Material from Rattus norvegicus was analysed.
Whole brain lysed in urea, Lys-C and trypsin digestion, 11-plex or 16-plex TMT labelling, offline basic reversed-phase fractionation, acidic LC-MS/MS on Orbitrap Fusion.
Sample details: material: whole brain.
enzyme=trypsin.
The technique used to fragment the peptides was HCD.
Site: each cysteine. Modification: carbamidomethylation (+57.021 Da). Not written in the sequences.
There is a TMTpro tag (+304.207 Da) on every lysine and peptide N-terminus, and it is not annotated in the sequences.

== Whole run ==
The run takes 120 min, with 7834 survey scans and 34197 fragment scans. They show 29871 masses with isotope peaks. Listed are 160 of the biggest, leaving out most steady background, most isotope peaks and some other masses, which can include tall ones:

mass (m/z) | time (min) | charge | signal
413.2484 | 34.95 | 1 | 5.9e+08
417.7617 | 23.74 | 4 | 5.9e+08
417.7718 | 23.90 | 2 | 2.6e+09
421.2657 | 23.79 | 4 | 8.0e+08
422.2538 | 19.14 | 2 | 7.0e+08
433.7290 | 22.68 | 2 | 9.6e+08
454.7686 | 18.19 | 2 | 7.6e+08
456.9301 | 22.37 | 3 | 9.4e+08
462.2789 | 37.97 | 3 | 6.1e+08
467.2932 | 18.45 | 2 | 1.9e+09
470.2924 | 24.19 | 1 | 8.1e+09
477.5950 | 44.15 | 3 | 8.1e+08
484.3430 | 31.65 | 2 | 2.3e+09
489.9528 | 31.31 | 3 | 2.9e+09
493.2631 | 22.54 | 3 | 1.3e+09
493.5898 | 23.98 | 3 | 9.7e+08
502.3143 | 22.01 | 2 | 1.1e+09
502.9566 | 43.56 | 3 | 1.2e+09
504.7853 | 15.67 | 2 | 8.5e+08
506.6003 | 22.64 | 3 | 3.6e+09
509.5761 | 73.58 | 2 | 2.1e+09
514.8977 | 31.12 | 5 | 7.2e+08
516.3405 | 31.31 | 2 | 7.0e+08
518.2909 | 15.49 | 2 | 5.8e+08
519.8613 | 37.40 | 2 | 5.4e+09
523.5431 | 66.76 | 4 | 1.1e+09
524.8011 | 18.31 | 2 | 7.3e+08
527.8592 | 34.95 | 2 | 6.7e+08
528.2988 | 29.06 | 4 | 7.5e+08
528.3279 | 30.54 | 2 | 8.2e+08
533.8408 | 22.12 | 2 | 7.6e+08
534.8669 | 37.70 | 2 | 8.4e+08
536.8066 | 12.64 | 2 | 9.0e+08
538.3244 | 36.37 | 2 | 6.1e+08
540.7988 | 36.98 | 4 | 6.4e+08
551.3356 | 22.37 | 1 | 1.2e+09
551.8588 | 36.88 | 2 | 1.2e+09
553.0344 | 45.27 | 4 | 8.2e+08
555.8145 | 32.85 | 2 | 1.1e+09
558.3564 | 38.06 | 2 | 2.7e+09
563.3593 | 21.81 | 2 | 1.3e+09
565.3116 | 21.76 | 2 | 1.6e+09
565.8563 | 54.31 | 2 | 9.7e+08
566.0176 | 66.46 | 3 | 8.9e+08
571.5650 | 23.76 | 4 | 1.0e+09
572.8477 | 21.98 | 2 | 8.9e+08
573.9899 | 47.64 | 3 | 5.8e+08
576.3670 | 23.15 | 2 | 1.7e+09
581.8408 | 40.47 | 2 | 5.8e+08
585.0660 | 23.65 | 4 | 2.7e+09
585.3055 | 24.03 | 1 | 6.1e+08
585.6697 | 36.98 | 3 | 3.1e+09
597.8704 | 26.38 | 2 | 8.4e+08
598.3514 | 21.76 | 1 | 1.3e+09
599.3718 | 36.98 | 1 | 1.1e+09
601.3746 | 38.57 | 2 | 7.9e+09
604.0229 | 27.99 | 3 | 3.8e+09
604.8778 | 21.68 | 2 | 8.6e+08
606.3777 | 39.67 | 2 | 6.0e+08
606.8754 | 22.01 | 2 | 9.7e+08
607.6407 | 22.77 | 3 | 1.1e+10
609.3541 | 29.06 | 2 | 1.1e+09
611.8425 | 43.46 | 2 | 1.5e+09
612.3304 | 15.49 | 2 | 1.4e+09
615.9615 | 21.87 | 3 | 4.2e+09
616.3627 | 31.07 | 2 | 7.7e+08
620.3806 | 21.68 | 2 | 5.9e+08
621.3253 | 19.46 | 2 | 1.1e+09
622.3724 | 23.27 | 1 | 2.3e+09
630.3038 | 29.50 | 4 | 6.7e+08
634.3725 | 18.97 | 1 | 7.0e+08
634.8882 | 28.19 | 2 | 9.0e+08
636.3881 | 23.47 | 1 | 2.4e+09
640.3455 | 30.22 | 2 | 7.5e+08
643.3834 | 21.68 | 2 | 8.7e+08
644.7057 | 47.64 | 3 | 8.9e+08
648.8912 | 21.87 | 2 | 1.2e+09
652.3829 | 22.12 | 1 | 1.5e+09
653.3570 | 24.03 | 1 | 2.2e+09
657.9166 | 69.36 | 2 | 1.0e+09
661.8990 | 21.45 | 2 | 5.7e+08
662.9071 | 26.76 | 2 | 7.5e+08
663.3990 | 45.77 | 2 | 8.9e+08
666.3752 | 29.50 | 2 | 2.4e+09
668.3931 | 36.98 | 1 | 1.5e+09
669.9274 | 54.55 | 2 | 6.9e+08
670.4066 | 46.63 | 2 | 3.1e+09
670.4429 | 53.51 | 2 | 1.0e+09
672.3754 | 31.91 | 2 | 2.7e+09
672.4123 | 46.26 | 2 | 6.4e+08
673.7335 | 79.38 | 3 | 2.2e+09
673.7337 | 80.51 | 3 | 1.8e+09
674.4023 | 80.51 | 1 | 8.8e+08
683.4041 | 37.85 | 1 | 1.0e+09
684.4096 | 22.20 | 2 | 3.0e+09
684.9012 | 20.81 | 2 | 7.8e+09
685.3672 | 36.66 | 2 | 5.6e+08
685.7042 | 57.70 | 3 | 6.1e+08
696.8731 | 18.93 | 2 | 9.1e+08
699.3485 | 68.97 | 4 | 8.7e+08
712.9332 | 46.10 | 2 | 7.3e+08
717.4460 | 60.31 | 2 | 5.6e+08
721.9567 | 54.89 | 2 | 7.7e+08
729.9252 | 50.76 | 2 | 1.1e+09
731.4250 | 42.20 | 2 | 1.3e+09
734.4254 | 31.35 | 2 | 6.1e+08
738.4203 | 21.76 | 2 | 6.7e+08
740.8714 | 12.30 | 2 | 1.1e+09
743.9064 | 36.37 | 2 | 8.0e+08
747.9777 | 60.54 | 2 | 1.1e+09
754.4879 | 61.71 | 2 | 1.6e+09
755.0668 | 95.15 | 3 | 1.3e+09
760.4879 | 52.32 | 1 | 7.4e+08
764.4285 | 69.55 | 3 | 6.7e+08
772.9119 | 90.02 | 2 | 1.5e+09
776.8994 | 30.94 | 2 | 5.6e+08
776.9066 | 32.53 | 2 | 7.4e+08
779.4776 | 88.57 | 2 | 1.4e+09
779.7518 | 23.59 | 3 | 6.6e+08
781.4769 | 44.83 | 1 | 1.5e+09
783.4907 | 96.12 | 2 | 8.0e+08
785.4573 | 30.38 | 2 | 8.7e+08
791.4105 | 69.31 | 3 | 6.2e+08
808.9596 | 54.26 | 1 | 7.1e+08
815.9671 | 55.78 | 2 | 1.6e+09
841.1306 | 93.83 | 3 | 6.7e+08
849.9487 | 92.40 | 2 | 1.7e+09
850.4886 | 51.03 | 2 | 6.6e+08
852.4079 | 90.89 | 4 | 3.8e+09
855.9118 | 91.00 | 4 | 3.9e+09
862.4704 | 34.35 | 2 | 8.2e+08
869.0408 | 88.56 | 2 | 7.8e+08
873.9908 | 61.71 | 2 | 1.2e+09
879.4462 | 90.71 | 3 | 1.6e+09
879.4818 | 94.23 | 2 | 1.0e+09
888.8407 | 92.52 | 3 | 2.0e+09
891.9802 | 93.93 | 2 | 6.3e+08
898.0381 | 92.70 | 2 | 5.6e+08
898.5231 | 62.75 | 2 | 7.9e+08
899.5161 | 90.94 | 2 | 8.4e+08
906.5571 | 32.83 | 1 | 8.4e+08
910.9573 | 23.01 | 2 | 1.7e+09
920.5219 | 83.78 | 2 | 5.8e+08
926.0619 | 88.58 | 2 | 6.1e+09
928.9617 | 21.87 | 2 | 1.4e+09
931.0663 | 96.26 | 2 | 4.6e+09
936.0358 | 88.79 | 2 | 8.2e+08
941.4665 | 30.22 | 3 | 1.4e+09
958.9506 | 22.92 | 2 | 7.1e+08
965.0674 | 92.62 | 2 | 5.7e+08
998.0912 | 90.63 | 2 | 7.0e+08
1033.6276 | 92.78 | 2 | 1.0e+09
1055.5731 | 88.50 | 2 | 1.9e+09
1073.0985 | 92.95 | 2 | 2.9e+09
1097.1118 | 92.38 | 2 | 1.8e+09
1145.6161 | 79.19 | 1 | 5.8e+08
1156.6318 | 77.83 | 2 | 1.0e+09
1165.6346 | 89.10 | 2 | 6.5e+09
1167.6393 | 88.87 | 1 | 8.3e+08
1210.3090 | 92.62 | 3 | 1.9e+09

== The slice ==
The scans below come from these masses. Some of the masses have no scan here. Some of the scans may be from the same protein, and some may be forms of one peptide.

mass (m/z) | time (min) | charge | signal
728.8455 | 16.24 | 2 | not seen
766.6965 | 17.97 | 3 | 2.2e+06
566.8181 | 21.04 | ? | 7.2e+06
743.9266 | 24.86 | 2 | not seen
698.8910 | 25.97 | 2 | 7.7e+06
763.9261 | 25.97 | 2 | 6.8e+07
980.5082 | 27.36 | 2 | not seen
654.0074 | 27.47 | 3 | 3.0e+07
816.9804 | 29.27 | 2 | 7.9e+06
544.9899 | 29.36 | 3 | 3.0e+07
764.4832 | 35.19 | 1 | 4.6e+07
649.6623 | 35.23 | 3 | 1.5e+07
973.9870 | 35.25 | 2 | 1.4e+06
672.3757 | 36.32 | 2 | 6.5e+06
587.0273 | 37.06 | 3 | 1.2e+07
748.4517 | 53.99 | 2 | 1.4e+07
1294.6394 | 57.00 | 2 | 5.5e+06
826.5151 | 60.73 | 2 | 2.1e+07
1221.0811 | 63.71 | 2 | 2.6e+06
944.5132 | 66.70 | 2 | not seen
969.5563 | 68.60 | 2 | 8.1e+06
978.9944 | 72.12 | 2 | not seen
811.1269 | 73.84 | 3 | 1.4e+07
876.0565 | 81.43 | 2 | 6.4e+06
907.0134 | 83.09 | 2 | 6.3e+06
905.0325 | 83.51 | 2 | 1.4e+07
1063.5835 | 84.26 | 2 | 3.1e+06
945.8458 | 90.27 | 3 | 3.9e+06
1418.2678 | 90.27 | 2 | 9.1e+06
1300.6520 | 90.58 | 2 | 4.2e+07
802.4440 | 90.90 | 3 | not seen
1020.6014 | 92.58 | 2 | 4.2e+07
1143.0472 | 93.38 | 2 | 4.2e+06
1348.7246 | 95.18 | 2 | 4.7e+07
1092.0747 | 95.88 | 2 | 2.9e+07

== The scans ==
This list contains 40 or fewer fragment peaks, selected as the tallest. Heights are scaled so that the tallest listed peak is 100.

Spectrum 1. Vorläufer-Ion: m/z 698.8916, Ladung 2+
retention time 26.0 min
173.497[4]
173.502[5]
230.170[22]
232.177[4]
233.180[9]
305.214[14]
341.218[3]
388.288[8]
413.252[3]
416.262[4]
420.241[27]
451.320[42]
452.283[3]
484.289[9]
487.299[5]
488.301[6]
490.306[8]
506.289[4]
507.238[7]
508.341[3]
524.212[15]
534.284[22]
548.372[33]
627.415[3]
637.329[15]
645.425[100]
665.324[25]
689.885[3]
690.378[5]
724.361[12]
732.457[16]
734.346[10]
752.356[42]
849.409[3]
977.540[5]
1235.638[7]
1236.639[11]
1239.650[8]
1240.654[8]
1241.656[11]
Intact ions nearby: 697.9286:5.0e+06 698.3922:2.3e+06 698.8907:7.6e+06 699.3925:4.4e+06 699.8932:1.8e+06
What each peak is: {"305.21": "tag ion", "420.24": "b1", "451.32": "y1", "506.29": "a2", "534.28": "b2", "548.37": "y2", "627.42": "y3-H2O", "637.33": "a3", "645.43": "y3", "665.32": "b3", "689.89": "prec-H2O++", "690.38": "prec-NH3++", "724.36": "a4", "732.46": "y4", "734.35": "b4-H2O", "752.36": "b4", "849.41": "b5", "977.54": "y6"}
Candidate peptides:
#1 DNMSPPK (confidence 99%)
Source protein: CRACD like (Cracdl, A0A8I6AQQ3)

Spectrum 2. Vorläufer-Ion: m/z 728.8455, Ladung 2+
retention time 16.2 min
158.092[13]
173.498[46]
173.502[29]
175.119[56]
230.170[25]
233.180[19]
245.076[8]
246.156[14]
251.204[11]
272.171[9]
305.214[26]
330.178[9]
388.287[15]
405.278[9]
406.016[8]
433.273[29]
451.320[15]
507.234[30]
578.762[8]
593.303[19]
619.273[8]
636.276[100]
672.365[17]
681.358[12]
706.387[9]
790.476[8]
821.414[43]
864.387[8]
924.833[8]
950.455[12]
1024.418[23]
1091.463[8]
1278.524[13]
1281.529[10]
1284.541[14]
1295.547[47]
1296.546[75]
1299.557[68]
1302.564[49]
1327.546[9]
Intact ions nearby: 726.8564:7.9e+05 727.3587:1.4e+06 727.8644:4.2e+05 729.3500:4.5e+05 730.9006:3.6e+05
What each peak is: {"158.09": "y1-NH3", "175.12": "y1", "246.16": "y2", "305.21": "tag ion", "330.18": "y3-NH3", "405.28": "a1", "433.27": "b1", "507.23": "y4", "593.30": "b2", "636.28": "y5", "706.39": "b3", "821.41": "b4", "864.39": "y7", "950.46": "b5", "1024.42": "y8"}
Candidate peptides:
#1 QCIDECTAR (confidence 99%)
Source protein: LYR motif-containing protein 1 (Lyrm1, B2RYU8)

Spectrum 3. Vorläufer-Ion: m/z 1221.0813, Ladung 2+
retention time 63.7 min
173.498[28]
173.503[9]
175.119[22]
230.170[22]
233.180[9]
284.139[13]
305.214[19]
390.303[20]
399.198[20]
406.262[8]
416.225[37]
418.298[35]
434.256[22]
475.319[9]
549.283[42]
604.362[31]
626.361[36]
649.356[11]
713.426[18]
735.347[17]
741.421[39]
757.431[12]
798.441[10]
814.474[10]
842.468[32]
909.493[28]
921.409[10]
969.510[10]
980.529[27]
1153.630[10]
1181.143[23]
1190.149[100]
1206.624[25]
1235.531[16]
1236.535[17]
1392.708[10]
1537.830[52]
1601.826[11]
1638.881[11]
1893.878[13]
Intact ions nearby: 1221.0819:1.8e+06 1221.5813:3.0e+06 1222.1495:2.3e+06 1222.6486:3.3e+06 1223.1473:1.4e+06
What each peak is: {"175.12": "y1", "305.21": "tag ion", "399.20": "y4-NH3", "406.26": "a1", "416.23": "y4", "434.26": "b1", "549.28": "b2", "626.36": "y6", "735.35": "b4", "909.49": "y8", "921.41": "b6", "980.53": "y9", "1206.62": "y11", "1235.53": "b9", "1236.54": "b9 M+1"}
Candidate peptides:
#1 EDGEGEEGQPEAPWPLPSGR (confidence 99%)
Source protein: Scribble planar cell polarity protein (Scrib, A0ABK0LKA1)

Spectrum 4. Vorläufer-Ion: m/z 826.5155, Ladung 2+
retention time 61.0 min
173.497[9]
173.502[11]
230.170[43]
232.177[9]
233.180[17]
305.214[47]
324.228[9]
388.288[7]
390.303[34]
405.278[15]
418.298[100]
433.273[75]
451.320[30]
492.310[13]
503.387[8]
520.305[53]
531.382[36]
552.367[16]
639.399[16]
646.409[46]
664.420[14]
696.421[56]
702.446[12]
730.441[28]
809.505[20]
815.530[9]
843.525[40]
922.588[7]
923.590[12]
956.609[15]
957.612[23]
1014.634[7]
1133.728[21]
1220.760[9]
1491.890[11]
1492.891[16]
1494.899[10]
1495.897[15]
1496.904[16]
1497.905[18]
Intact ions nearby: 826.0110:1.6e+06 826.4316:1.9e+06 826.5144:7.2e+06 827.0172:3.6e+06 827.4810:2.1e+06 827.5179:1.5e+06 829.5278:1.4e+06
What each peak is: {"305.21": "tag ion", "324.23": "internal PLL", "405.28": "a1", "433.27": "b1", "451.32": "y1", "492.31": "a2", "520.31": "b2", "552.37": "y2", "639.40": "y3", "696.42": "y4", "702.45": "a4", "730.44": "b4", "809.51": "y5", "815.53": "a5", "843.53": "b5", "922.59": "y6", "956.61": "b6"}
Candidate peptides:
#1 QSPLLIGSTK (confidence 99%)
Source protein: Fatty acid synthase (Fasn, P12785)

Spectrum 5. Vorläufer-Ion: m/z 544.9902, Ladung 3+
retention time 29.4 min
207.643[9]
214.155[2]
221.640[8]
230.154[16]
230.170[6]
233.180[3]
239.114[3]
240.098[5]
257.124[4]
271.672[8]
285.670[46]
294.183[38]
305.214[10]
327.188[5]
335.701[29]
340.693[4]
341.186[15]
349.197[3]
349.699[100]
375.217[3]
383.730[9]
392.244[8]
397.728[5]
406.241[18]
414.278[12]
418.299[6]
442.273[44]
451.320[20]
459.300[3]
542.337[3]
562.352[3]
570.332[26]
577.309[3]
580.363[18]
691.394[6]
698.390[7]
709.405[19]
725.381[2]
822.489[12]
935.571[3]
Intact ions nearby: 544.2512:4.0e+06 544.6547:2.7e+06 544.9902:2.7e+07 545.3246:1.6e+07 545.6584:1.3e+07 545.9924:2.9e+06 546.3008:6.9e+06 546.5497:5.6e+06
What each peak is: {"221.64": "b1++", "257.12": "internal QQ", "285.67": "b2++", "305.21": "tag ion", "340.69": "b3-H2O++", "341.19": "b3-NH3++", "349.70": "b3++", "397.73": "b4-NH3++", "406.24": "b4++", "414.28": "a1", "442.27": "b1", "451.32": "y1", "542.34": "a2", "562.35": "y2-H2O", "570.33": "b2", "580.36": "y2", "691.39": "y3-H2O", "698.39": "b3", "709.41": "y3", "822.49": "y4", "935.57": "y5"}
Candidate peptides:
#1 HQQLLEEK (confidence 99%)
Source protein: Myosin-10 (Myh10, Q9JLT0)

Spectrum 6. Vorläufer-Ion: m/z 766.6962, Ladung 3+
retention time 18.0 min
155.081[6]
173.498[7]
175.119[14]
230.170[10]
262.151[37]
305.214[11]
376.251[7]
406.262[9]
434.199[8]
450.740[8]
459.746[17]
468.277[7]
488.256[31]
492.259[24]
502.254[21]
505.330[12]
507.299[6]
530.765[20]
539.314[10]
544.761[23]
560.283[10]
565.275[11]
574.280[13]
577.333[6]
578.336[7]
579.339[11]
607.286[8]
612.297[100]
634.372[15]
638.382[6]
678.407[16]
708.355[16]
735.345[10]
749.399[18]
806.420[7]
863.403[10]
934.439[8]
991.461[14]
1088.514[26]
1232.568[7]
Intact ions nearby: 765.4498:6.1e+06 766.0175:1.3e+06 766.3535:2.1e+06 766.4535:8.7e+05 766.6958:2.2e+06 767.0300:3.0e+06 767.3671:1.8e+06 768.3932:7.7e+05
What each peak is: {"175.12": "y1", "305.21": "tag ion", "406.26": "b1", "492.26": "y4", "505.33": "b2", "544.76": "y10++", "607.29": "y5", "634.37": "b3", "735.35": "y6", "863.40": "y7", "934.44": "y8", "991.46": "y9", "1088.51": "y10", "1232.57": "y12"}
Candidate peptides:
#1 TVENGM(+15.99)GGGSPGAQQDSVMR (confidence 99%)
Source protein: Protein kinase inhibitor beta, cAMP dependent, catalytic, isoform CRA_a (Pkib, F6Q5H6)

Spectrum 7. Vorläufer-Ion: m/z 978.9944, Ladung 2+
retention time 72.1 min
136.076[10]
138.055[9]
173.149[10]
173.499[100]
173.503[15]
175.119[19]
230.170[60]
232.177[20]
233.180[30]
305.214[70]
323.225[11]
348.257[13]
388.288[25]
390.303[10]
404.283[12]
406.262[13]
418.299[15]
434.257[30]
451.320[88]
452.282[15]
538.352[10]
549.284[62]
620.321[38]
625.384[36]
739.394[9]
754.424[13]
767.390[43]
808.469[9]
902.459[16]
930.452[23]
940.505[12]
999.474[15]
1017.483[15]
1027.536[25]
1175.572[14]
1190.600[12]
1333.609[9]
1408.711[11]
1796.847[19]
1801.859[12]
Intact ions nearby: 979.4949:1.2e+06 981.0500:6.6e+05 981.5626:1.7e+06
What each peak is: {"136.08": "immonium Y", "305.21": "tag ion", "406.26": "a1", "434.26": "b1", "451.32": "y1", "538.35": "y2", "549.28": "b2", "620.32": "b3", "625.38": "y3", "739.39": "a4", "754.42": "y4", "767.39": "b4", "902.46": "a5", "930.45": "b5", "940.51": "y5", "999.47": "b6-H2O", "1017.48": "b6", "1027.54": "y6", "1190.60": "y7", "1408.71": "y9"}
Candidate peptides:
#1 EDAFYSWESSK (confidence 99%)
Source protein: Eukaryotic translation initiation factor 4 gamma 1 (Eif4g1, D3ZU13)

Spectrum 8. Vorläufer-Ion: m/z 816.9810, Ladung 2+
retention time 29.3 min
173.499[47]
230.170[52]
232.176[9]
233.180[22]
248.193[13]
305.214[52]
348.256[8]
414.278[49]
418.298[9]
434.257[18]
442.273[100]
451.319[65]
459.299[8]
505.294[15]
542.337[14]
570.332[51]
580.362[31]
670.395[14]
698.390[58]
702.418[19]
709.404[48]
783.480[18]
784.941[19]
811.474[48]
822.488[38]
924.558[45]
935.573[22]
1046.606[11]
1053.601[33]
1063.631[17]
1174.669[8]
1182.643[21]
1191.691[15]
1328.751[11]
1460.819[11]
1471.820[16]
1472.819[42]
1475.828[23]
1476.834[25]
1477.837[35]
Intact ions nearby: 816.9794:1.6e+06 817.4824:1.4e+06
The same neutral mass as scan 5, at another charge and at about the same time. Shared peaks include scan 5's b1, b2, b3, y1, y2, y3, y4 and y5.
What each peak is: {"305.21": "tag ion", "414.28": "a1", "442.27": "b1", "451.32": "y1", "542.34": "a2", "570.33": "b2", "580.36": "y2", "670.40": "a3", "698.39": "b3", "709.40": "y3", "783.48": "a4", "811.47": "b4", "822.49": "y4", "924.56": "b5", "935.57": "y5", "1046.61": "y6-NH3", "1053.60": "b6", "1063.63": "y6", "1174.67": "y7-NH3", "1182.64": "b7", "1191.69": "y7"}
Candidate peptides:
#1 HQQLLEEK (confidence 99%)
Source protein: Myosin-10 (Myh10, Q9JLT0)

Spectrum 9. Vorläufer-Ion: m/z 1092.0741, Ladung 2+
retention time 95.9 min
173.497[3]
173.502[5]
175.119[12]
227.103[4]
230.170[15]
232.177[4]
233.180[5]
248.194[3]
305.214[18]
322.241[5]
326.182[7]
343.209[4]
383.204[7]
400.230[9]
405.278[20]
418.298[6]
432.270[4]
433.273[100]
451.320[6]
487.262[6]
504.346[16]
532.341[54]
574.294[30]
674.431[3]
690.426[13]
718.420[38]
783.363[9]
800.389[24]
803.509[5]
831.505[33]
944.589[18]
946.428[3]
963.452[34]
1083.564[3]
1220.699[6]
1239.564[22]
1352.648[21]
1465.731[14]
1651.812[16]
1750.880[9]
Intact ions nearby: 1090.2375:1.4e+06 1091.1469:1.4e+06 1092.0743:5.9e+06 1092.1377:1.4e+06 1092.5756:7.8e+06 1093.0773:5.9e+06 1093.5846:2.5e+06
What each peak is: {"175.12": "y1", "227.10": "internal PE", "305.21": "tag ion", "326.18": "y3-NH3", "343.21": "y3", "383.20": "y4-NH3", "400.23": "y4", "405.28": "a1", "433.27": "b1", "487.26": "y5", "504.35": "a2", "532.34": "b2", "574.29": "y6", "690.43": "a3", "718.42": "b3", "783.36": "y8-NH3", "800.39": "y8", "803.51": "a4", "831.51": "b4", "944.59": "b5", "946.43": "y9-NH3", "963.45": "y9", "1083.56": "prec-NH3++", "1220.70": "b7", "1239.56": "y11", "1352.65": "y12", "1465.73": "y13", "1651.81": "y14", "1750.88": "y15"}
Candidate peptides:
#1 QVWLLFEYPESSGPAR (confidence 99%)
Source protein: Potassium voltage-gated channel subfamily A member 1 (Kcna1, P10499) (or a close relative)

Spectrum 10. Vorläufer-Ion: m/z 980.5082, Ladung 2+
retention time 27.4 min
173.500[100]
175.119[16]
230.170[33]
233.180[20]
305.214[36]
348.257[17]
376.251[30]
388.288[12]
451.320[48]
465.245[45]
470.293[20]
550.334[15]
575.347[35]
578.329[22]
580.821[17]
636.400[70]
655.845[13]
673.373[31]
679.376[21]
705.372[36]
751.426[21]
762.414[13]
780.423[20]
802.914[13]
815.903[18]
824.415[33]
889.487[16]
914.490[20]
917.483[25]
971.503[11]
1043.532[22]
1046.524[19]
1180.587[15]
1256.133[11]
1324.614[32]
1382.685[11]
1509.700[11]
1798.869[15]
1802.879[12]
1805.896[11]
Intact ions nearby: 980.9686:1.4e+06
What each peak is: {"305.21": "tag ion", "451.32": "y1", "465.25": "b1", "550.33": "a2", "578.33": "b2", "636.40": "y3", "679.38": "b3", "751.43": "y4", "762.41": "b4-H2O", "780.42": "b4", "889.49": "a5", "914.49": "y5", "917.48": "b5", "971.50": "prec-H2O++", "1043.53": "y6", "1046.52": "b6", "1180.59": "y7", "1324.61": "b8", "1382.69": "y9", "1509.70": "b10"}
Candidate peptides:
#1 CLTTHEYDGQK (confidence 99%)
Source protein: Flavin reductase (NADPH) (Blvrb, A0A8I5ZUN1)

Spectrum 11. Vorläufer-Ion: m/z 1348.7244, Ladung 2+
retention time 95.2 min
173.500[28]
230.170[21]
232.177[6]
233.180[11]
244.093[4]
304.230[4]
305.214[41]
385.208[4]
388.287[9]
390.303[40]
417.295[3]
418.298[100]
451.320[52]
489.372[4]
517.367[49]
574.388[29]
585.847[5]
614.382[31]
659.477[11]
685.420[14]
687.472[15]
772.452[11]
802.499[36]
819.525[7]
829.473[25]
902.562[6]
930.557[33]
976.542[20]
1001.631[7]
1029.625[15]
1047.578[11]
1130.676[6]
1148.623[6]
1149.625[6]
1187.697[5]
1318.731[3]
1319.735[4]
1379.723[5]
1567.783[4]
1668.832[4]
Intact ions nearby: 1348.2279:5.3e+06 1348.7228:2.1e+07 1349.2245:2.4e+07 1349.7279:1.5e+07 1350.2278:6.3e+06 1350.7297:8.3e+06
What each peak is: {"244.09": "internal DQ", "305.21": "tag ion", "385.21": "internal VGLD", "390.30": "a1", "418.30": "b1", "451.32": "y1", "489.37": "a2", "517.37": "b2", "574.39": "b3", "614.38": "y2", "659.48": "a4", "685.42": "y3", "687.47": "b4", "772.45": "y4", "802.50": "b5", "829.47": "y5", "902.56": "a6", "930.56": "b6", "976.54": "y6", "1001.63": "a7", "1029.63": "b7", "1047.58": "y7", "1130.68": "b8", "1148.62": "y8", "1149.63": "y8 M+1", "1187.70": "b9", "1318.73": "b10", "1319.74": "b10 M+1"}
Candidate peptides:
#1 IVGLDQVTGMTETAFGSAYK (confidence 99%)
Source protein: Myosin-10 (Myh10, Q9JLT0)

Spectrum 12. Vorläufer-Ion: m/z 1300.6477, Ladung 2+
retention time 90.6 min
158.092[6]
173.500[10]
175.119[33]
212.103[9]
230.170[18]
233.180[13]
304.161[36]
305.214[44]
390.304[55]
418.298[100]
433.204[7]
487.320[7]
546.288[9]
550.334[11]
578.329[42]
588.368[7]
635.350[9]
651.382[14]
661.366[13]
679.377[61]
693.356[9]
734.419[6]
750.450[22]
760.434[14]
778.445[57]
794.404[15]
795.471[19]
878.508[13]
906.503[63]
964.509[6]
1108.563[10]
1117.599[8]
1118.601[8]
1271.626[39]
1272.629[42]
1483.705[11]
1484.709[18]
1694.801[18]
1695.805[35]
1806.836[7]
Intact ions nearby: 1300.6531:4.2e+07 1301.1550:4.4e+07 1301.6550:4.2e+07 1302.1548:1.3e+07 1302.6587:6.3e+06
What each peak is: {"158.09": "y1-NH3", "175.12": "y1", "212.10": "internal PN", "304.16": "y2", "305.21": "tag ion", "390.30": "a1", "418.30": "b1", "433.20": "y3", "546.29": "y4", "550.33": "a2", "578.33": "b2", "651.38": "a3", "661.37": "b3-H2O", "679.38": "b3", "693.36": "y5", "750.45": "a4", "760.43": "b4-H2O", "778.45": "b4", "794.40": "y6", "878.51": "a5", "906.50": "b5", "964.51": "y8", "1108.56": "y10", "1117.60": "b7", "1118.60": "b7 M+1", "1271.63": "y11", "1272.63": "y11 M+1", "1483.71": "y13", "1484.71": "y13 M+1", "1694.80": "y15", "1695.81": "y15 M+1"}
Candidate peptides:
#1 ICTVQPNPDYGSAVTFLEER (confidence 99%)
Source protein: Aminoacylase-1A (Acy1a, Q6AYS7)

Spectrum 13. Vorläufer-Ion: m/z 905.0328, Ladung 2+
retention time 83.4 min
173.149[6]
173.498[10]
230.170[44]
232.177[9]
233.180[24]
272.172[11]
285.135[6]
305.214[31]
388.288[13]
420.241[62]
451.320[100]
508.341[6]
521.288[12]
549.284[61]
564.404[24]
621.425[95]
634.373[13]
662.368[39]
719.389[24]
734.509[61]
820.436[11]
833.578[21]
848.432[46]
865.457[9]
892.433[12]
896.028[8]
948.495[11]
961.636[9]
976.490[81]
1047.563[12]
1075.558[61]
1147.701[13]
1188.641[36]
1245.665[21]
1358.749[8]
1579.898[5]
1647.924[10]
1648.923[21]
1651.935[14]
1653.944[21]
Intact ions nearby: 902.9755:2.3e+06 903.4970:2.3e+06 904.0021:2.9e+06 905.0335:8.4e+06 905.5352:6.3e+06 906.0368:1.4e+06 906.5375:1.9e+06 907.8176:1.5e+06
What each peak is: {"305.21": "tag ion", "420.24": "b1", "451.32": "y1", "521.29": "a2", "549.28": "b2", "564.40": "y2", "621.43": "y3", "634.37": "a3", "662.37": "b3", "719.39": "b4", "734.51": "y4", "820.44": "a5", "833.58": "y5", "848.43": "b5", "896.03": "prec-H2O++", "948.50": "a6", "961.64": "y6", "976.49": "b6", "1047.56": "a7", "1075.56": "b7", "1147.70": "y8", "1188.64": "b8", "1245.67": "b9", "1358.75": "b10"}
Candidate peptides:
#1 DELGEQVLGLK (confidence 99%)
Source protein: E3 ubiquitin-protein ligase BRE1B (Rnf40, Q8CJB9)

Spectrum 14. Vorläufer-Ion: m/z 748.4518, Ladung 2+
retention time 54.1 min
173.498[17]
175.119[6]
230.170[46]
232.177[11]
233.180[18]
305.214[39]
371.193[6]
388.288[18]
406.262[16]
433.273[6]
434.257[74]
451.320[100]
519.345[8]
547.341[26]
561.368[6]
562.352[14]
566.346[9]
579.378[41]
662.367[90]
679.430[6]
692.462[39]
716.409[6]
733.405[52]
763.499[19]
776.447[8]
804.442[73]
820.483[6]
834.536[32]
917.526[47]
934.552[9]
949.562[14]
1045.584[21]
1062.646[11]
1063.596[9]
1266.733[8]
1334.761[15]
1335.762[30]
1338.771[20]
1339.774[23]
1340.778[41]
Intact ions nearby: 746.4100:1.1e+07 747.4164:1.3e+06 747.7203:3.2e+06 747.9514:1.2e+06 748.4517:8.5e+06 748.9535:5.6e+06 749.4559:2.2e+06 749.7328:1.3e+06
What each peak is: {"305.21": "tag ion", "371.19": "internal IDAA", "406.26": "a1", "434.26": "b1", "451.32": "y1", "519.35": "a2", "547.34": "b2", "561.37": "y2-H2O", "562.35": "y2-NH3", "579.38": "y2", "662.37": "b3", "692.46": "y3", "733.41": "b4", "763.50": "y4", "776.45": "a5", "804.44": "b5", "834.54": "y5", "917.53": "b6", "949.56": "y6", "1045.58": "b7", "1062.65": "y7"}
Candidate peptides:
#1 EIDAALQK (confidence 99%)
Source protein: Nexilin (Nexn, Q9Z2J4)

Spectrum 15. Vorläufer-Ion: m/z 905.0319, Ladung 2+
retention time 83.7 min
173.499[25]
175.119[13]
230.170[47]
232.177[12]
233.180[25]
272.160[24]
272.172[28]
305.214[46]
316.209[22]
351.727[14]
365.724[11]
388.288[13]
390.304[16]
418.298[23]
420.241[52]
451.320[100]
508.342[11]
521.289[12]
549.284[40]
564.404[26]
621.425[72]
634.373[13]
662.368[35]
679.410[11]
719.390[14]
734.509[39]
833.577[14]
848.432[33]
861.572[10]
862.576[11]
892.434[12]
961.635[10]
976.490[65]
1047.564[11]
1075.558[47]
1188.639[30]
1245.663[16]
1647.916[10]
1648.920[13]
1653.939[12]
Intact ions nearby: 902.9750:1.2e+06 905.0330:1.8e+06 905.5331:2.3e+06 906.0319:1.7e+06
Same precursor as scan 13 and at about the same time. The peaks in common include that scan's b8, b9, y1, y2, y3, y4, y5 and y6.
What each peak is: {"305.21": "tag ion", "420.24": "b1", "451.32": "y1", "521.29": "a2", "549.28": "b2", "564.40": "y2", "621.43": "y3", "634.37": "a3", "662.37": "b3", "719.39": "b4", "734.51": "y4", "833.58": "y5", "848.43": "b5", "961.64": "y6", "976.49": "b6", "1047.56": "a7", "1075.56": "b7", "1188.64": "b8", "1245.66": "b9"}
Candidate peptides:
#1 DELGEQVLGLK (confidence 99%)
Source protein: E3 ubiquitin-protein ligase BRE1B (Rnf40, Q8CJB9)

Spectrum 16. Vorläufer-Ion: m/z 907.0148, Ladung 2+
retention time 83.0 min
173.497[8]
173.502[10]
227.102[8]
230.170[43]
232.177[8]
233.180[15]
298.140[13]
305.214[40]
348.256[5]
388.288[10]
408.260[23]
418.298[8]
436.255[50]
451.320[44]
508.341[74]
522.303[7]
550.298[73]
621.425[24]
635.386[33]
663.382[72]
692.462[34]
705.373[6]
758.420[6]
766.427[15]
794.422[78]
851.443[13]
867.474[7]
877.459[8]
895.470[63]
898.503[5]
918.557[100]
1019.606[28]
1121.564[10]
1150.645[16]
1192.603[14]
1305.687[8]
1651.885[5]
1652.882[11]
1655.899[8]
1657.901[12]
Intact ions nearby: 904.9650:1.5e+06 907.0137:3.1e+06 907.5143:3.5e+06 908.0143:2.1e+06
What each peak is: {"227.10": "internal PE", "298.14": "internal PEA", "305.21": "tag ion", "408.26": "a1", "436.26": "b1", "451.32": "y1", "508.34": "y2", "522.30": "a2", "550.30": "b2", "621.43": "y3", "635.39": "a3", "663.38": "b3", "692.46": "y4", "766.43": "a4", "794.42": "b4", "867.47": "a5", "877.46": "b5-H2O", "895.47": "b5", "898.50": "prec-NH3++", "918.56": "y6", "1019.61": "y7", "1121.56": "b7", "1150.65": "y8", "1192.60": "b8", "1305.69": "b9"}
Candidate peptides:
#1 MNLMTPEALGK (confidence 99%)
Source protein: Exocyst complex component 8 (Exoc8, O54924)

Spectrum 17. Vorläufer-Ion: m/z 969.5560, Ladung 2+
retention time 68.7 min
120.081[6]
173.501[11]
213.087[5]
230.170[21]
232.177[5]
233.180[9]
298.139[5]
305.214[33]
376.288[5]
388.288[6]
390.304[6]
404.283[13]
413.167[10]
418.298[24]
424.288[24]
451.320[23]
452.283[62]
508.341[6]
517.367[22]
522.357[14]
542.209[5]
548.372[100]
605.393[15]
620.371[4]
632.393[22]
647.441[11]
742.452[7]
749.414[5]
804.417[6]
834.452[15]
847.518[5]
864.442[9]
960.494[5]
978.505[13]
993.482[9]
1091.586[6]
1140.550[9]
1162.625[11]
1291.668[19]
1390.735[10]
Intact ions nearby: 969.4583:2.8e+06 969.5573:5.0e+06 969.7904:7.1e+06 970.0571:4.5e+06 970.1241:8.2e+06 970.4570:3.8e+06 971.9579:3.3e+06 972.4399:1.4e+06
What each peak is: {"305.21": "tag ion", "390.30": "a1", "418.30": "b1", "451.32": "y1", "517.37": "b2", "548.37": "y2", "632.39": "b3", "647.44": "y3", "834.45": "b5", "847.52": "y5", "960.49": "b7-H2O", "978.51": "b7", "1091.59": "b8", "1162.63": "b9", "1291.67": "b10", "1390.74": "b11"}
Candidate peptides:
#1 LVDSDGSLAEVPK (confidence 99%)
Source protein: Metalloreductase STEAP3 (Steap3, Q5RKL5)

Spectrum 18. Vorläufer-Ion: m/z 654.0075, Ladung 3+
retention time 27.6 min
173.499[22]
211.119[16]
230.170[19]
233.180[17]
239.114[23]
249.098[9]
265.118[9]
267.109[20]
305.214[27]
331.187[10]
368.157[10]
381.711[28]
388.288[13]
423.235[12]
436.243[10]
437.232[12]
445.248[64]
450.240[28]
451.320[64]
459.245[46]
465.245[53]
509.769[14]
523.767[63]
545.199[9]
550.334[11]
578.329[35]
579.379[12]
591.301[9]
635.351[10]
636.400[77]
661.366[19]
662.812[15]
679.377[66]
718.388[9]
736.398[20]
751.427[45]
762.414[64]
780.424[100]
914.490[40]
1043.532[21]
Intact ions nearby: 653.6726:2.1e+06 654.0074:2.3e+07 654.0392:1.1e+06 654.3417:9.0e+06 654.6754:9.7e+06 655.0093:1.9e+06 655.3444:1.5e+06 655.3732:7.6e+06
The same neutral mass as scan 10, in a different charge state and at about the same time. Recurring here: that scan's b2, b3, b4, y1, y3, y4, y5 and y6.
What each peak is: {"211.12": "internal TH-CO", "239.11": "internal TH", "249.10": "internal HE-H2O", "267.11": "internal HE", "305.21": "tag ion", "368.16": "internal THE", "450.24": "b5-H2O++", "451.32": "y1", "459.25": "b5++", "465.25": "b1", "523.77": "b6++", "545.20": "internal HEYD", "550.33": "a2", "578.33": "b2", "579.38": "y2", "636.40": "y3", "661.37": "b3-H2O", "662.81": "b8++", "679.38": "b3", "751.43": "y4", "762.41": "b4-H2O", "780.42": "b4", "914.49": "y5", "1043.53": "y6"}
Candidate peptides:
#1 CLTTHEYDGQK (confidence 99%)
Source protein: Flavin reductase (NADPH) (Blvrb, A0A8I5ZUN1)

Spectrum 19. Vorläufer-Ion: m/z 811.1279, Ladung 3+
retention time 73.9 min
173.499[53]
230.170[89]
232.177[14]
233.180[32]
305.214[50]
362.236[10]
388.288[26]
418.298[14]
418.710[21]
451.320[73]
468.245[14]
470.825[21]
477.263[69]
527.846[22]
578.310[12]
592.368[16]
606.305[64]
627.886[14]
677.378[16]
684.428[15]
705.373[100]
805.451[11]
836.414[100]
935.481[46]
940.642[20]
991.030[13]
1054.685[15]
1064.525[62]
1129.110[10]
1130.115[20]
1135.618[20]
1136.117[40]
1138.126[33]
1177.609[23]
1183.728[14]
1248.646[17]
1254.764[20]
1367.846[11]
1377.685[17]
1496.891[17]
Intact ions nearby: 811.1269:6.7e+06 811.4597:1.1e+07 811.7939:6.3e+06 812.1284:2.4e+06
What each peak is: {"305.21": "tag ion", "362.24": "b1", "451.32": "y1", "470.83": "y3++", "477.26": "b2", "527.85": "y4++", "578.31": "a3", "592.37": "y5++", "606.31": "b3", "627.89": "y6++", "677.38": "a4", "684.43": "y7++", "705.37": "b4", "805.45": "prec-NH3+++", "836.41": "b5", "935.48": "b6", "940.64": "y3", "991.03": "b13++", "1054.69": "y4", "1064.53": "b7", "1177.61": "b8", "1183.73": "y5", "1248.65": "b9", "1254.76": "y6", "1367.85": "y7", "1377.69": "b10", "1496.89": "y8"}
Candidate peptides:
#1 GDEVMVELAENGKK (confidence 99%)
Source protein: Myosin-10 (Myh10, Q9JLT0)

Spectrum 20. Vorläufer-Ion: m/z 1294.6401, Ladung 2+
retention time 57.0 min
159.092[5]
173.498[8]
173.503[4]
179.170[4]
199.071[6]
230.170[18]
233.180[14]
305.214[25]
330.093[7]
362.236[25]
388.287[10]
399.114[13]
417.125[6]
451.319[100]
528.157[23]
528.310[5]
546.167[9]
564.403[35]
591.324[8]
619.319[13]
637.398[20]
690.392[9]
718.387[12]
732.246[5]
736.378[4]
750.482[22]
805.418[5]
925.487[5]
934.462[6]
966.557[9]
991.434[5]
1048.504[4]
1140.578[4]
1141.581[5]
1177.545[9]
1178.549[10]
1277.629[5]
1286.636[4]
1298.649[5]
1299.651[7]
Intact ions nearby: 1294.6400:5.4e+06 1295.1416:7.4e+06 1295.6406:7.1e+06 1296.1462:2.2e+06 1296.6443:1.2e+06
What each peak is: {"159.09": "immonium W", "305.21": "tag ion", "362.24": "b1", "451.32": "y1", "591.32": "a3", "619.32": "b3", "637.40": "y2", "690.39": "a4", "718.39": "b4", "805.42": "b5", "925.49": "y4", "934.46": "b6", "1048.50": "b7", "1140.58": "y7", "1141.58": "y7 M+1", "1177.55": "b8", "1178.55": "b8 M+1", "1298.65": "y9", "1299.65": "y9 M+1"}
Candidate peptides:
#1 GPCVSENEIGTGGTCQWK (confidence 99%)
Source protein: Protein transport protein SEC23 (Sec23a, F7F6X6)

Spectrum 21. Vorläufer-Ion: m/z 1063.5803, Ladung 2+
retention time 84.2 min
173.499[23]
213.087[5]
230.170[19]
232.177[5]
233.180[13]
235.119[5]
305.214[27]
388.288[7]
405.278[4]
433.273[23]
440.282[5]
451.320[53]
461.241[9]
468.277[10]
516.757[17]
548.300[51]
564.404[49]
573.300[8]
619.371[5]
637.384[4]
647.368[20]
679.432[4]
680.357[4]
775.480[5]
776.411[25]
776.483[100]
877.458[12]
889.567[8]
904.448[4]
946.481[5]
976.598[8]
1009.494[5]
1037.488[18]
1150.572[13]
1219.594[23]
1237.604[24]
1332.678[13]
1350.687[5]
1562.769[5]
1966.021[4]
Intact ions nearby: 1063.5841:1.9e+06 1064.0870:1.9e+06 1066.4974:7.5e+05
What each peak is: {"213.09": "internal PD", "305.21": "tag ion", "405.28": "a1", "433.27": "b1", "451.32": "y1", "548.30": "b2", "564.40": "y2", "619.37": "a3", "647.37": "b3", "679.43": "y3", "776.41": "b4", "776.48": "y4", "877.46": "b5", "889.57": "y5", "976.60": "y6", "1009.49": "a6", "1037.49": "b6", "1150.57": "b7", "1219.59": "b8-H2O", "1237.60": "b8", "1332.68": "b9-H2O", "1350.69": "b9", "1562.77": "b11"}
Candidate peptides:
#1 QDVETCLSIPDIK (confidence 90%)
Source protein: ADP-ribosylation factor-related protein 1 (Arfrp1, Q63055)

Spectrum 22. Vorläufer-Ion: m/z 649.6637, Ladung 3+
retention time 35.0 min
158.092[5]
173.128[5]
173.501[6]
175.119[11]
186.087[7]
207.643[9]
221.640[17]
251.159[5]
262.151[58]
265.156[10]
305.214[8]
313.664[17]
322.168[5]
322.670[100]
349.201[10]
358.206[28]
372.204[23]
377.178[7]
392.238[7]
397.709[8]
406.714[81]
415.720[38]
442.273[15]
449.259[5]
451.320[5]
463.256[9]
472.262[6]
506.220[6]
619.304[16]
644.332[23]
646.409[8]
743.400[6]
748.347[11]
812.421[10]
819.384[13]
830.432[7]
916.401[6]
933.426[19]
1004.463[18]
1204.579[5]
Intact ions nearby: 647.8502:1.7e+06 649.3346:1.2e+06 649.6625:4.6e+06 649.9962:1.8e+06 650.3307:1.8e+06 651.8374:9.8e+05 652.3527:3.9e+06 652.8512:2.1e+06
What each peak is: {"158.09": "y1-NH3", "175.12": "y1", "186.09": "internal AN", "221.64": "b1++", "262.15": "y2", "265.16": "b2++", "305.21": "tag ion", "313.66": "b3-H2O++", "322.67": "b3++", "372.20": "b4++", "377.18": "y3", "406.71": "b5-H2O++", "415.72": "b5++", "442.27": "b1", "463.26": "b6-H2O++", "472.26": "b6++", "506.22": "y4", "619.30": "y5", "644.33": "b3", "743.40": "b4", "748.35": "y6", "812.42": "b5-H2O", "819.38": "y7", "830.43": "b5", "916.40": "y8-NH3", "933.43": "y8", "1004.46": "y9", "1204.58": "y11"}
Candidate peptides:
#1 HSDVSLANAELEDSR (confidence 99%)
Source protein: Isoform 2 of Regulating synaptic membrane exocytosis protein 2 (Rims2, Q9JIS1-2) (or a close relative)

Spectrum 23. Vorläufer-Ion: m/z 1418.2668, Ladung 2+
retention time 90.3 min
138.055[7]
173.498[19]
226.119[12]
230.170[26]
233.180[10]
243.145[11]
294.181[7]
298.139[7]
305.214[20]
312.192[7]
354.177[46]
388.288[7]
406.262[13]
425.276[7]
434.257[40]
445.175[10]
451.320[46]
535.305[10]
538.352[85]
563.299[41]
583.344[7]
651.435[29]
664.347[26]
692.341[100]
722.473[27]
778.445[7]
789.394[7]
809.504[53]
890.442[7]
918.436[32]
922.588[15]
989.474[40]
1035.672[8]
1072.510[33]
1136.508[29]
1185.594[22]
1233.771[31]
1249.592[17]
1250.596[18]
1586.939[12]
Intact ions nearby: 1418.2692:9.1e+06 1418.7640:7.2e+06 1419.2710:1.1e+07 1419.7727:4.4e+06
What each peak is: {"226.12": "internal QP", "294.18": "internal PTL-H2O", "298.14": "internal PEA", "305.21": "tag ion", "312.19": "internal PTL", "354.18": "internal PGAQ", "406.26": "a1", "425.28": "internal PTLI", "434.26": "b1", "445.18": "internal PEAM(+15.99)", "451.32": "y1", "535.31": "a2", "538.35": "y2", "563.30": "b2", "583.34": "internal PTLISA", "651.44": "y3", "664.35": "a3", "692.34": "b3", "722.47": "y4", "789.39": "b4", "809.50": "y5", "890.44": "a5", "918.44": "b5", "922.59": "y6", "989.47": "b6", "1035.67": "y7", "1072.51": "b7-CH4SO", "1136.51": "b7", "1185.59": "b8-CH4SO", "1233.77": "y9", "1249.59": "b8", "1250.60": "b8 M+1", "1586.94": "y13"}
Candidate peptides:
#1 EEEPEAM(+15.99)LPGAQPTLISAISK (confidence 99%)
Source protein: Fatty acid synthase (Fasn, P12785)

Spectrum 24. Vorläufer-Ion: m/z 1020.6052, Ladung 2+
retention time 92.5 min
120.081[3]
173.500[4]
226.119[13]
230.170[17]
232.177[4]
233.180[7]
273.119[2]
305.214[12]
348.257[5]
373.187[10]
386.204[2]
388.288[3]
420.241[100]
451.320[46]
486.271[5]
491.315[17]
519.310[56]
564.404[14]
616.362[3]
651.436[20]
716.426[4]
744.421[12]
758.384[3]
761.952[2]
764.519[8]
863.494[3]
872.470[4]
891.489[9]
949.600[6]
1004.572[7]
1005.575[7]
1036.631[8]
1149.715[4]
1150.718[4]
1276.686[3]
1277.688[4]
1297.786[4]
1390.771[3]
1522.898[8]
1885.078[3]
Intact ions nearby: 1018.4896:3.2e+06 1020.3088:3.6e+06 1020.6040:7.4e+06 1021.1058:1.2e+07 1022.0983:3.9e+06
What each peak is: {"120.08": "immonium F", "226.12": "internal PQ", "273.12": "internal SGQ", "305.21": "tag ion", "373.19": "internal PQF", "386.20": "internal LSGQ", "420.24": "b1", "451.32": "y1", "486.27": "internal PQFL", "491.32": "a2", "519.31": "b2", "564.40": "y2", "616.36": "b3", "651.44": "y3", "716.43": "a4", "744.42": "b4", "764.52": "y4", "863.49": "a5", "891.49": "b5", "949.60": "y6", "1004.57": "b6", "1005.58": "b6 M+1", "1036.63": "y7", "1149.72": "y8", "1150.72": "y8 M+1", "1276.69": "b9"}
Candidate peptides:
#1 DVPQFLSGQLSIK (confidence 99%)
Source protein: Isoform 2 of Regulating synaptic membrane exocytosis protein 2 (Rims2, Q9JIS1-2) (or a close relative)

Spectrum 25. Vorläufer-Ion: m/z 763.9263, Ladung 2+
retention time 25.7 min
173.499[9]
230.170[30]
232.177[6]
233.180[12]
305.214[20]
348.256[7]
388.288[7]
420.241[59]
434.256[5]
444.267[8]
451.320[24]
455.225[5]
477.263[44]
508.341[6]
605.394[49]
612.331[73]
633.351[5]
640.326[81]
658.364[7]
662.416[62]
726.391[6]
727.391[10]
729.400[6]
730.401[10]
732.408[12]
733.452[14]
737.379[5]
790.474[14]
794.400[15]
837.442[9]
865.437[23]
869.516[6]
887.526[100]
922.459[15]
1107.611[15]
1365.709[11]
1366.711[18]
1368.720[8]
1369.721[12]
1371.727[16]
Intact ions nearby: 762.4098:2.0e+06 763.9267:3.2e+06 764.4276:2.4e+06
What each peak is: {"305.21": "tag ion", "420.24": "b1", "444.27": "y7++", "451.32": "y1", "477.26": "b2", "508.34": "y2", "605.39": "y3", "612.33": "a3", "640.33": "b3", "662.42": "y4", "733.45": "y5", "737.38": "b4", "790.47": "y6", "794.40": "b5", "837.44": "a6", "865.44": "b6", "887.53": "y7", "922.46": "b7", "1107.61": "y9"}
Candidate peptides:
#1 DGYPGAGPGK (confidence 99%)
Source protein: Disks large-associated protein 3 (Dlgap3, P97838)

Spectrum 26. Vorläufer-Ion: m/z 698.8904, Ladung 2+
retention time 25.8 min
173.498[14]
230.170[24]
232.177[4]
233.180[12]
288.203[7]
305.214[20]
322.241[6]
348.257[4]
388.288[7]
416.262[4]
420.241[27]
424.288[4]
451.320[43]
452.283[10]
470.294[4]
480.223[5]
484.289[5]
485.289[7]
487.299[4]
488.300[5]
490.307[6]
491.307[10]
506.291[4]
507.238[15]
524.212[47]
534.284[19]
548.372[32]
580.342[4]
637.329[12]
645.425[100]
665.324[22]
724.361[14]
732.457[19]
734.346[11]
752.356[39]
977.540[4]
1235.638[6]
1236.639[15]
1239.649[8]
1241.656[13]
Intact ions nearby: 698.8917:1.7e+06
The same precursor as scan 1 and at about the same time. The peaks in common include scan 1's b2, b3, b4, y1, y2, y3, y4 and y6.
What each peak is: {"305.21": "tag ion", "420.24": "b1", "451.32": "y1", "506.29": "a2", "534.28": "b2", "548.37": "y2", "637.33": "a3", "645.43": "y3", "665.32": "b3", "724.36": "a4", "732.46": "y4", "734.35": "b4-H2O", "752.36": "b4", "977.54": "y6"}
Candidate peptides:
#1 DNMSPPK (confidence 99%)
Source protein: CRACD like (Cracdl, A0A8I6AQQ3)

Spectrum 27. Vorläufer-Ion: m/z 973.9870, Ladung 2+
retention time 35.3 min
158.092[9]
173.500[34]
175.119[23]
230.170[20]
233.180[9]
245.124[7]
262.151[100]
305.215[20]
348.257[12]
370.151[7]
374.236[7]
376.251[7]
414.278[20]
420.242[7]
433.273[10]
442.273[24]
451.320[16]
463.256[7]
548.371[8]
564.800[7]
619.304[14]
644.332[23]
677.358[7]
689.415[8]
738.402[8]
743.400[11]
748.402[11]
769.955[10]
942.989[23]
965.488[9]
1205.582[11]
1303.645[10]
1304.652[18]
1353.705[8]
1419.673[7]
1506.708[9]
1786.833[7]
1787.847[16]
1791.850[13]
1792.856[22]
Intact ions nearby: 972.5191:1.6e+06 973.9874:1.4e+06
Same neutral mass as scan 22, in a different charge state and at about the same time. Shared peaks include that scan's b1, b3, b4, y1, y2 and y5.
What each peak is: {"158.09": "y1-NH3", "175.12": "y1", "245.12": "y2-NH3", "262.15": "y2", "305.22": "tag ion", "414.28": "a1", "442.27": "b1", "564.80": "b8++", "619.30": "y5", "644.33": "b3", "743.40": "b4", "1303.65": "y12"}
Candidate peptides:
#1 HSDVSLANAELEDSR (confidence 99%)
Source protein: Isoform 2 of Regulating synaptic membrane exocytosis protein 2 (Rims2, Q9JIS1-2) (or a close relative)

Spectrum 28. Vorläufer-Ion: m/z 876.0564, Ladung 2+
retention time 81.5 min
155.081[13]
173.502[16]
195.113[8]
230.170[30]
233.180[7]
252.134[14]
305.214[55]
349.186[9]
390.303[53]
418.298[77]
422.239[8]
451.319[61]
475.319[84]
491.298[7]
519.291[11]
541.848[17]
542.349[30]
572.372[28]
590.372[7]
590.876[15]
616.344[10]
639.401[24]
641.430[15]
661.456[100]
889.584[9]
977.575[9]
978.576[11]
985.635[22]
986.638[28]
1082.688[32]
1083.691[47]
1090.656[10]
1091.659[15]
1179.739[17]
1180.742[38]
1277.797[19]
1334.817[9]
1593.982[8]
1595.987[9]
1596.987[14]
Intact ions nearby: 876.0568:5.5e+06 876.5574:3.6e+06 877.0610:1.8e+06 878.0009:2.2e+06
What each peak is: {"155.08": "internal GP", "195.11": "internal PP", "252.13": "internal GPP", "305.21": "tag ion", "349.19": "internal GPPP", "390.30": "a1", "418.30": "b1", "422.24": "internal PPGGL", "451.32": "y1", "475.32": "b2", "519.29": "internal PPPGGL", "541.85": "y8++", "572.37": "b3", "590.37": "y9++", "661.46": "y3", "977.58": "b8", "985.64": "y7", "1082.69": "y8", "1090.66": "b9", "1179.74": "y9"}
Candidate peptides:
#1 LGPPPPGGLPIK (confidence 99%)
Source protein: CRACD like (Cracdl, A0A8I6AQQ3)

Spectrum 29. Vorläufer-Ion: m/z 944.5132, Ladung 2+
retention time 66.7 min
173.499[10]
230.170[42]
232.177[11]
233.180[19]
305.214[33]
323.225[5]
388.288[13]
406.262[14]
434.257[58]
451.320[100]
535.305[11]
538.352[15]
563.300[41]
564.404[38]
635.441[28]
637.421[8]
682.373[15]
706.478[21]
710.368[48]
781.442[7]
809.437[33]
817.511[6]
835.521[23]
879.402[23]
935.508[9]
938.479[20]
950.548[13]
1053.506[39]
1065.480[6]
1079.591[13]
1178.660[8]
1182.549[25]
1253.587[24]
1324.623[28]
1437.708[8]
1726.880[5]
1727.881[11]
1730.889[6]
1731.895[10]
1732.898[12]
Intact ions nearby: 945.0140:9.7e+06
What each peak is: {"305.21": "tag ion", "406.26": "a1", "434.26": "b1", "451.32": "y1", "535.31": "a2", "563.30": "b2", "564.40": "y2", "635.44": "y3", "682.37": "a3", "706.48": "y4", "710.37": "b3", "781.44": "a4", "809.44": "b4", "817.51": "y5-H2O", "835.52": "y5", "935.51": "prec-H2O++", "938.48": "b5", "950.55": "y6", "1053.51": "b6", "1079.59": "y7", "1178.66": "y8", "1182.55": "b7", "1253.59": "b8", "1324.62": "b9", "1437.71": "b10"}
Candidate peptides:
#1 EEFVEDEAALK (confidence 99%)
Source protein: Protein unc-45 homolog A (Unc45a, Q32PZ3)

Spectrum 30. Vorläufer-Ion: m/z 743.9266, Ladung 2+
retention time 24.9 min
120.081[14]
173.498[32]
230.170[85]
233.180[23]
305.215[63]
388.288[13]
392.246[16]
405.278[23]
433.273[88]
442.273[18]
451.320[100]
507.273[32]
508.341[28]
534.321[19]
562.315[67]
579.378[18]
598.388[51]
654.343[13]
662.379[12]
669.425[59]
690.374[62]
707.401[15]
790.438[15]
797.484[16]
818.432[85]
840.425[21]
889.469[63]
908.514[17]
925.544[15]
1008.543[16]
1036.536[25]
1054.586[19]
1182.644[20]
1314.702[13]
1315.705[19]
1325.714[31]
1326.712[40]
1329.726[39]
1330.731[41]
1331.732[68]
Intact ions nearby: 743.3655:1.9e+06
What each peak is: {"120.08": "immonium F", "305.22": "tag ion", "405.28": "a1", "433.27": "b1", "451.32": "y1", "534.32": "a2", "562.32": "b2", "598.39": "y2", "662.38": "a3", "669.43": "y3", "690.37": "b3", "790.44": "a4", "797.48": "y4", "818.43": "b4", "889.47": "b5", "908.51": "y5-NH3", "925.54": "y5", "1008.54": "a6", "1036.54": "b6", "1054.59": "y6"}
Candidate peptides:
#1 QEQQAFK (confidence 99%)
Source protein: Cytoskeleton-associated protein 4 (Ckap4, D3ZH41)

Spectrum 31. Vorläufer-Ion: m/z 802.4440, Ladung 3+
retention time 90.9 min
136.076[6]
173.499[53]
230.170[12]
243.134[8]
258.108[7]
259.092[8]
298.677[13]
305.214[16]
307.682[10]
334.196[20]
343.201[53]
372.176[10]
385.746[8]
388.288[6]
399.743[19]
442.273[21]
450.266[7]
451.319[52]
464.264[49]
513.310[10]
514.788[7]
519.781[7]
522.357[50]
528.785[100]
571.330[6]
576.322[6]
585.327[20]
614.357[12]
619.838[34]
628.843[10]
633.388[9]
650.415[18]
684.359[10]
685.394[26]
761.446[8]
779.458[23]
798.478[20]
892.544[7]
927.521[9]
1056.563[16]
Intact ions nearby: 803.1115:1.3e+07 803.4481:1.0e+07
What each peak is: {"243.13": "internal LE", "258.11": "internal EQ", "259.09": "internal EE", "298.68": "b3-H2O++", "305.21": "tag ion", "307.68": "b3++", "334.20": "b4-H2O++", "343.20": "b4++", "372.18": "internal LEE", "399.74": "b5++", "442.27": "b1", "451.32": "y1", "464.26": "b6++", "513.31": "b2", "519.78": "b7-H2O++", "522.36": "y2", "528.79": "b7++", "576.32": "b8-H2O++", "585.33": "b8++", "614.36": "b3", "619.84": "b9-H2O++", "628.84": "b9++", "633.39": "y3-NH3", "650.42": "y3", "684.36": "b10-H2O++", "685.39": "b4", "761.45": "y4-H2O", "779.46": "y4", "798.48": "b5", "892.54": "y5", "927.52": "b6", "1056.56": "b7"}
Candidate peptides:
#1 HATALEELSEQLEQAK (confidence 99%)
Source protein: Myosin-10 (Myh10, Q9JLT0)

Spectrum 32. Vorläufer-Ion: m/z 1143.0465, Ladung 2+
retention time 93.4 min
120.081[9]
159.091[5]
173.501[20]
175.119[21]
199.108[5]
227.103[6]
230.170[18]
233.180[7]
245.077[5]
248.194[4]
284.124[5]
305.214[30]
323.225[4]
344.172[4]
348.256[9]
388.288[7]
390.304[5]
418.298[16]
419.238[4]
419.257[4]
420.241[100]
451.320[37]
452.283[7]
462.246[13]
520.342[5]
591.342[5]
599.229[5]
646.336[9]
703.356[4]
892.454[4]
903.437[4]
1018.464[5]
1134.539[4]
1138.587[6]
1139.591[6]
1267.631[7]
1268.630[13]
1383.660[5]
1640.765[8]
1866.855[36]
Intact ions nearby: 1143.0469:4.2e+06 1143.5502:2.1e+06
What each peak is: {"120.08": "immonium F", "159.09": "immonium W", "175.12": "y1", "199.11": "internal PE-CO", "227.10": "internal PE", "245.08": "internal ED", "284.12": "internal PEG", "305.21": "tag ion", "344.17": "y2-NH3", "420.24": "b1", "462.25": "y3", "599.23": "internal PEGAED", "646.34": "b3", "703.36": "b4", "892.45": "y7", "903.44": "b6", "1018.46": "b7", "1134.54": "prec-NH3++", "1138.59": "y9", "1139.59": "y9 M+1", "1267.63": "y10"}
Candidate peptides:
#1 DPEGAEDEFVTSIETWR (confidence 99%)
Source protein: (Lyso)-N-acylphosphatidylethanolamine lipase (Abhd4, A0A8I6ADA8)

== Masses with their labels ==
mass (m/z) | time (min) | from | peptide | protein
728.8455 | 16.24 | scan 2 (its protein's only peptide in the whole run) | QCIDECTAR | Lyrm1 (rests on one peptide)
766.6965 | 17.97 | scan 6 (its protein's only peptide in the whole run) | TVENGM(+15.99)GGGSPGAQQDSVMR | Pkib (rests on one peptide)
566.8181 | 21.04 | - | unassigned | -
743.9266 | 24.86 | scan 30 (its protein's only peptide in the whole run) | QEQQAFK | Ckap4 (rests on one peptide)
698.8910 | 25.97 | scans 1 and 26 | DNMSPPK | Cracdl
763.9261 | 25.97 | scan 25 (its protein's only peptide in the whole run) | DGYPGAGPGK | Dlgap3 (rests on one peptide)
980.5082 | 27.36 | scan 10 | CLTTHEYDGQK | Blvrb
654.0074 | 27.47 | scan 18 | CLTTHEYDGQK | Blvrb
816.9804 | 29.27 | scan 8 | HQQLLEEK | Myh10
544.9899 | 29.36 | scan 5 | HQQLLEEK | Myh10
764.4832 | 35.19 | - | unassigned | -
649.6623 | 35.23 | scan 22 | HSDVSLANAELEDSR | Rims2 (or a close relative)
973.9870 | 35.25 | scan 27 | HSDVSLANAELEDSR | Rims2 (or a close relative)
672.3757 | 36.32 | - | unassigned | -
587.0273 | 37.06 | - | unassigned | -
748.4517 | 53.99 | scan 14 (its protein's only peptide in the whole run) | EIDAALQK | Nexn (rests on one peptide)
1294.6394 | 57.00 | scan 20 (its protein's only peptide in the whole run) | GPCVSENEIGTGGTCQWK | Sec23a (rests on one peptide)
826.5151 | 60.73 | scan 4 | QSPLLIGSTK | Fasn
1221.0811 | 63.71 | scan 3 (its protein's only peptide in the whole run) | EDGEGEEGQPEAPWPLPSGR | Scrib (rests on one peptide)
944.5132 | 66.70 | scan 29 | EEFVEDEAALK | Unc45a
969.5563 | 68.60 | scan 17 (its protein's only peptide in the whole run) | LVDSDGSLAEVPK | Steap3 (rests on one peptide)
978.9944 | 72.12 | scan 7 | EDAFYSWESSK | Eif4g1
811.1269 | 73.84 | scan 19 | GDEVMVELAENGKK | Myh10
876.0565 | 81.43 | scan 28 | LGPPPPGGLPIK | Cracdl
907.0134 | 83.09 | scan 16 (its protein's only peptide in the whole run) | MNLMTPEALGK | Exoc8 (rests on one peptide)
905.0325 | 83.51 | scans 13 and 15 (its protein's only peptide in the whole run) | DELGEQVLGLK | Rnf40 (rests on one peptide)
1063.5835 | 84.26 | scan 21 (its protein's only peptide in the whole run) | QDVETCLSIPDIK | Arfrp1 (rests on one peptide)
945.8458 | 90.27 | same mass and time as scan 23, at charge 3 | EEEPEAM(+15.99)LPGAQPTLISAISK | Fasn
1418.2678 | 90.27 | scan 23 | EEEPEAM(+15.99)LPGAQPTLISAISK | Fasn
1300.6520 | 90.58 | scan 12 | ICTVQPNPDYGSAVTFLEER | Acy1a
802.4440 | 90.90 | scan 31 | HATALEELSEQLEQAK | Myh10
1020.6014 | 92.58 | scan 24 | DVPQFLSGQLSIK | Rims2 (or a close relative)
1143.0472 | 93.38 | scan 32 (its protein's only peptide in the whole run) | DPEGAEDEFVTSIETWR | Abhd4 (rests on one peptide)
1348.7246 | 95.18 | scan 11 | IVGLDQVTGMTETAFGSAYK | Myh10
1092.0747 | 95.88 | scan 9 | QVWLLFEYPESSGPAR | Kcna1 (or a close relative)

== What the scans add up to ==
- Scans 1, 26 and 28: 2 peptides of CRACD like (Cracdl, A0A8I6AQQ3). These scans cover residues 161-172 and 496-502 of its 1160 residues.
- Scans 4 and 23: 2 peptides of Fatty acid synthase (Fasn, P12785). These scans cover residues 317-326 and 1852-1872 of its 2505 residues.
- Scans 5, 8, 11, 19 and 31: 4 peptides of Myosin-10 (Myh10, Q9JLT0). These scans cover residues 55-68, 625-644, 882-889 and 1201-1216 of its 1976 residues.
- Scans 22, 24 and 27: 2 peptides of Isoform 2 of Regulating synaptic membrane exocytosis protein 2 (Rims2, Q9JIS1-2). These scans cover residues 368-382 and 769-781 of its 1399 residues. Each could also come from a close relative.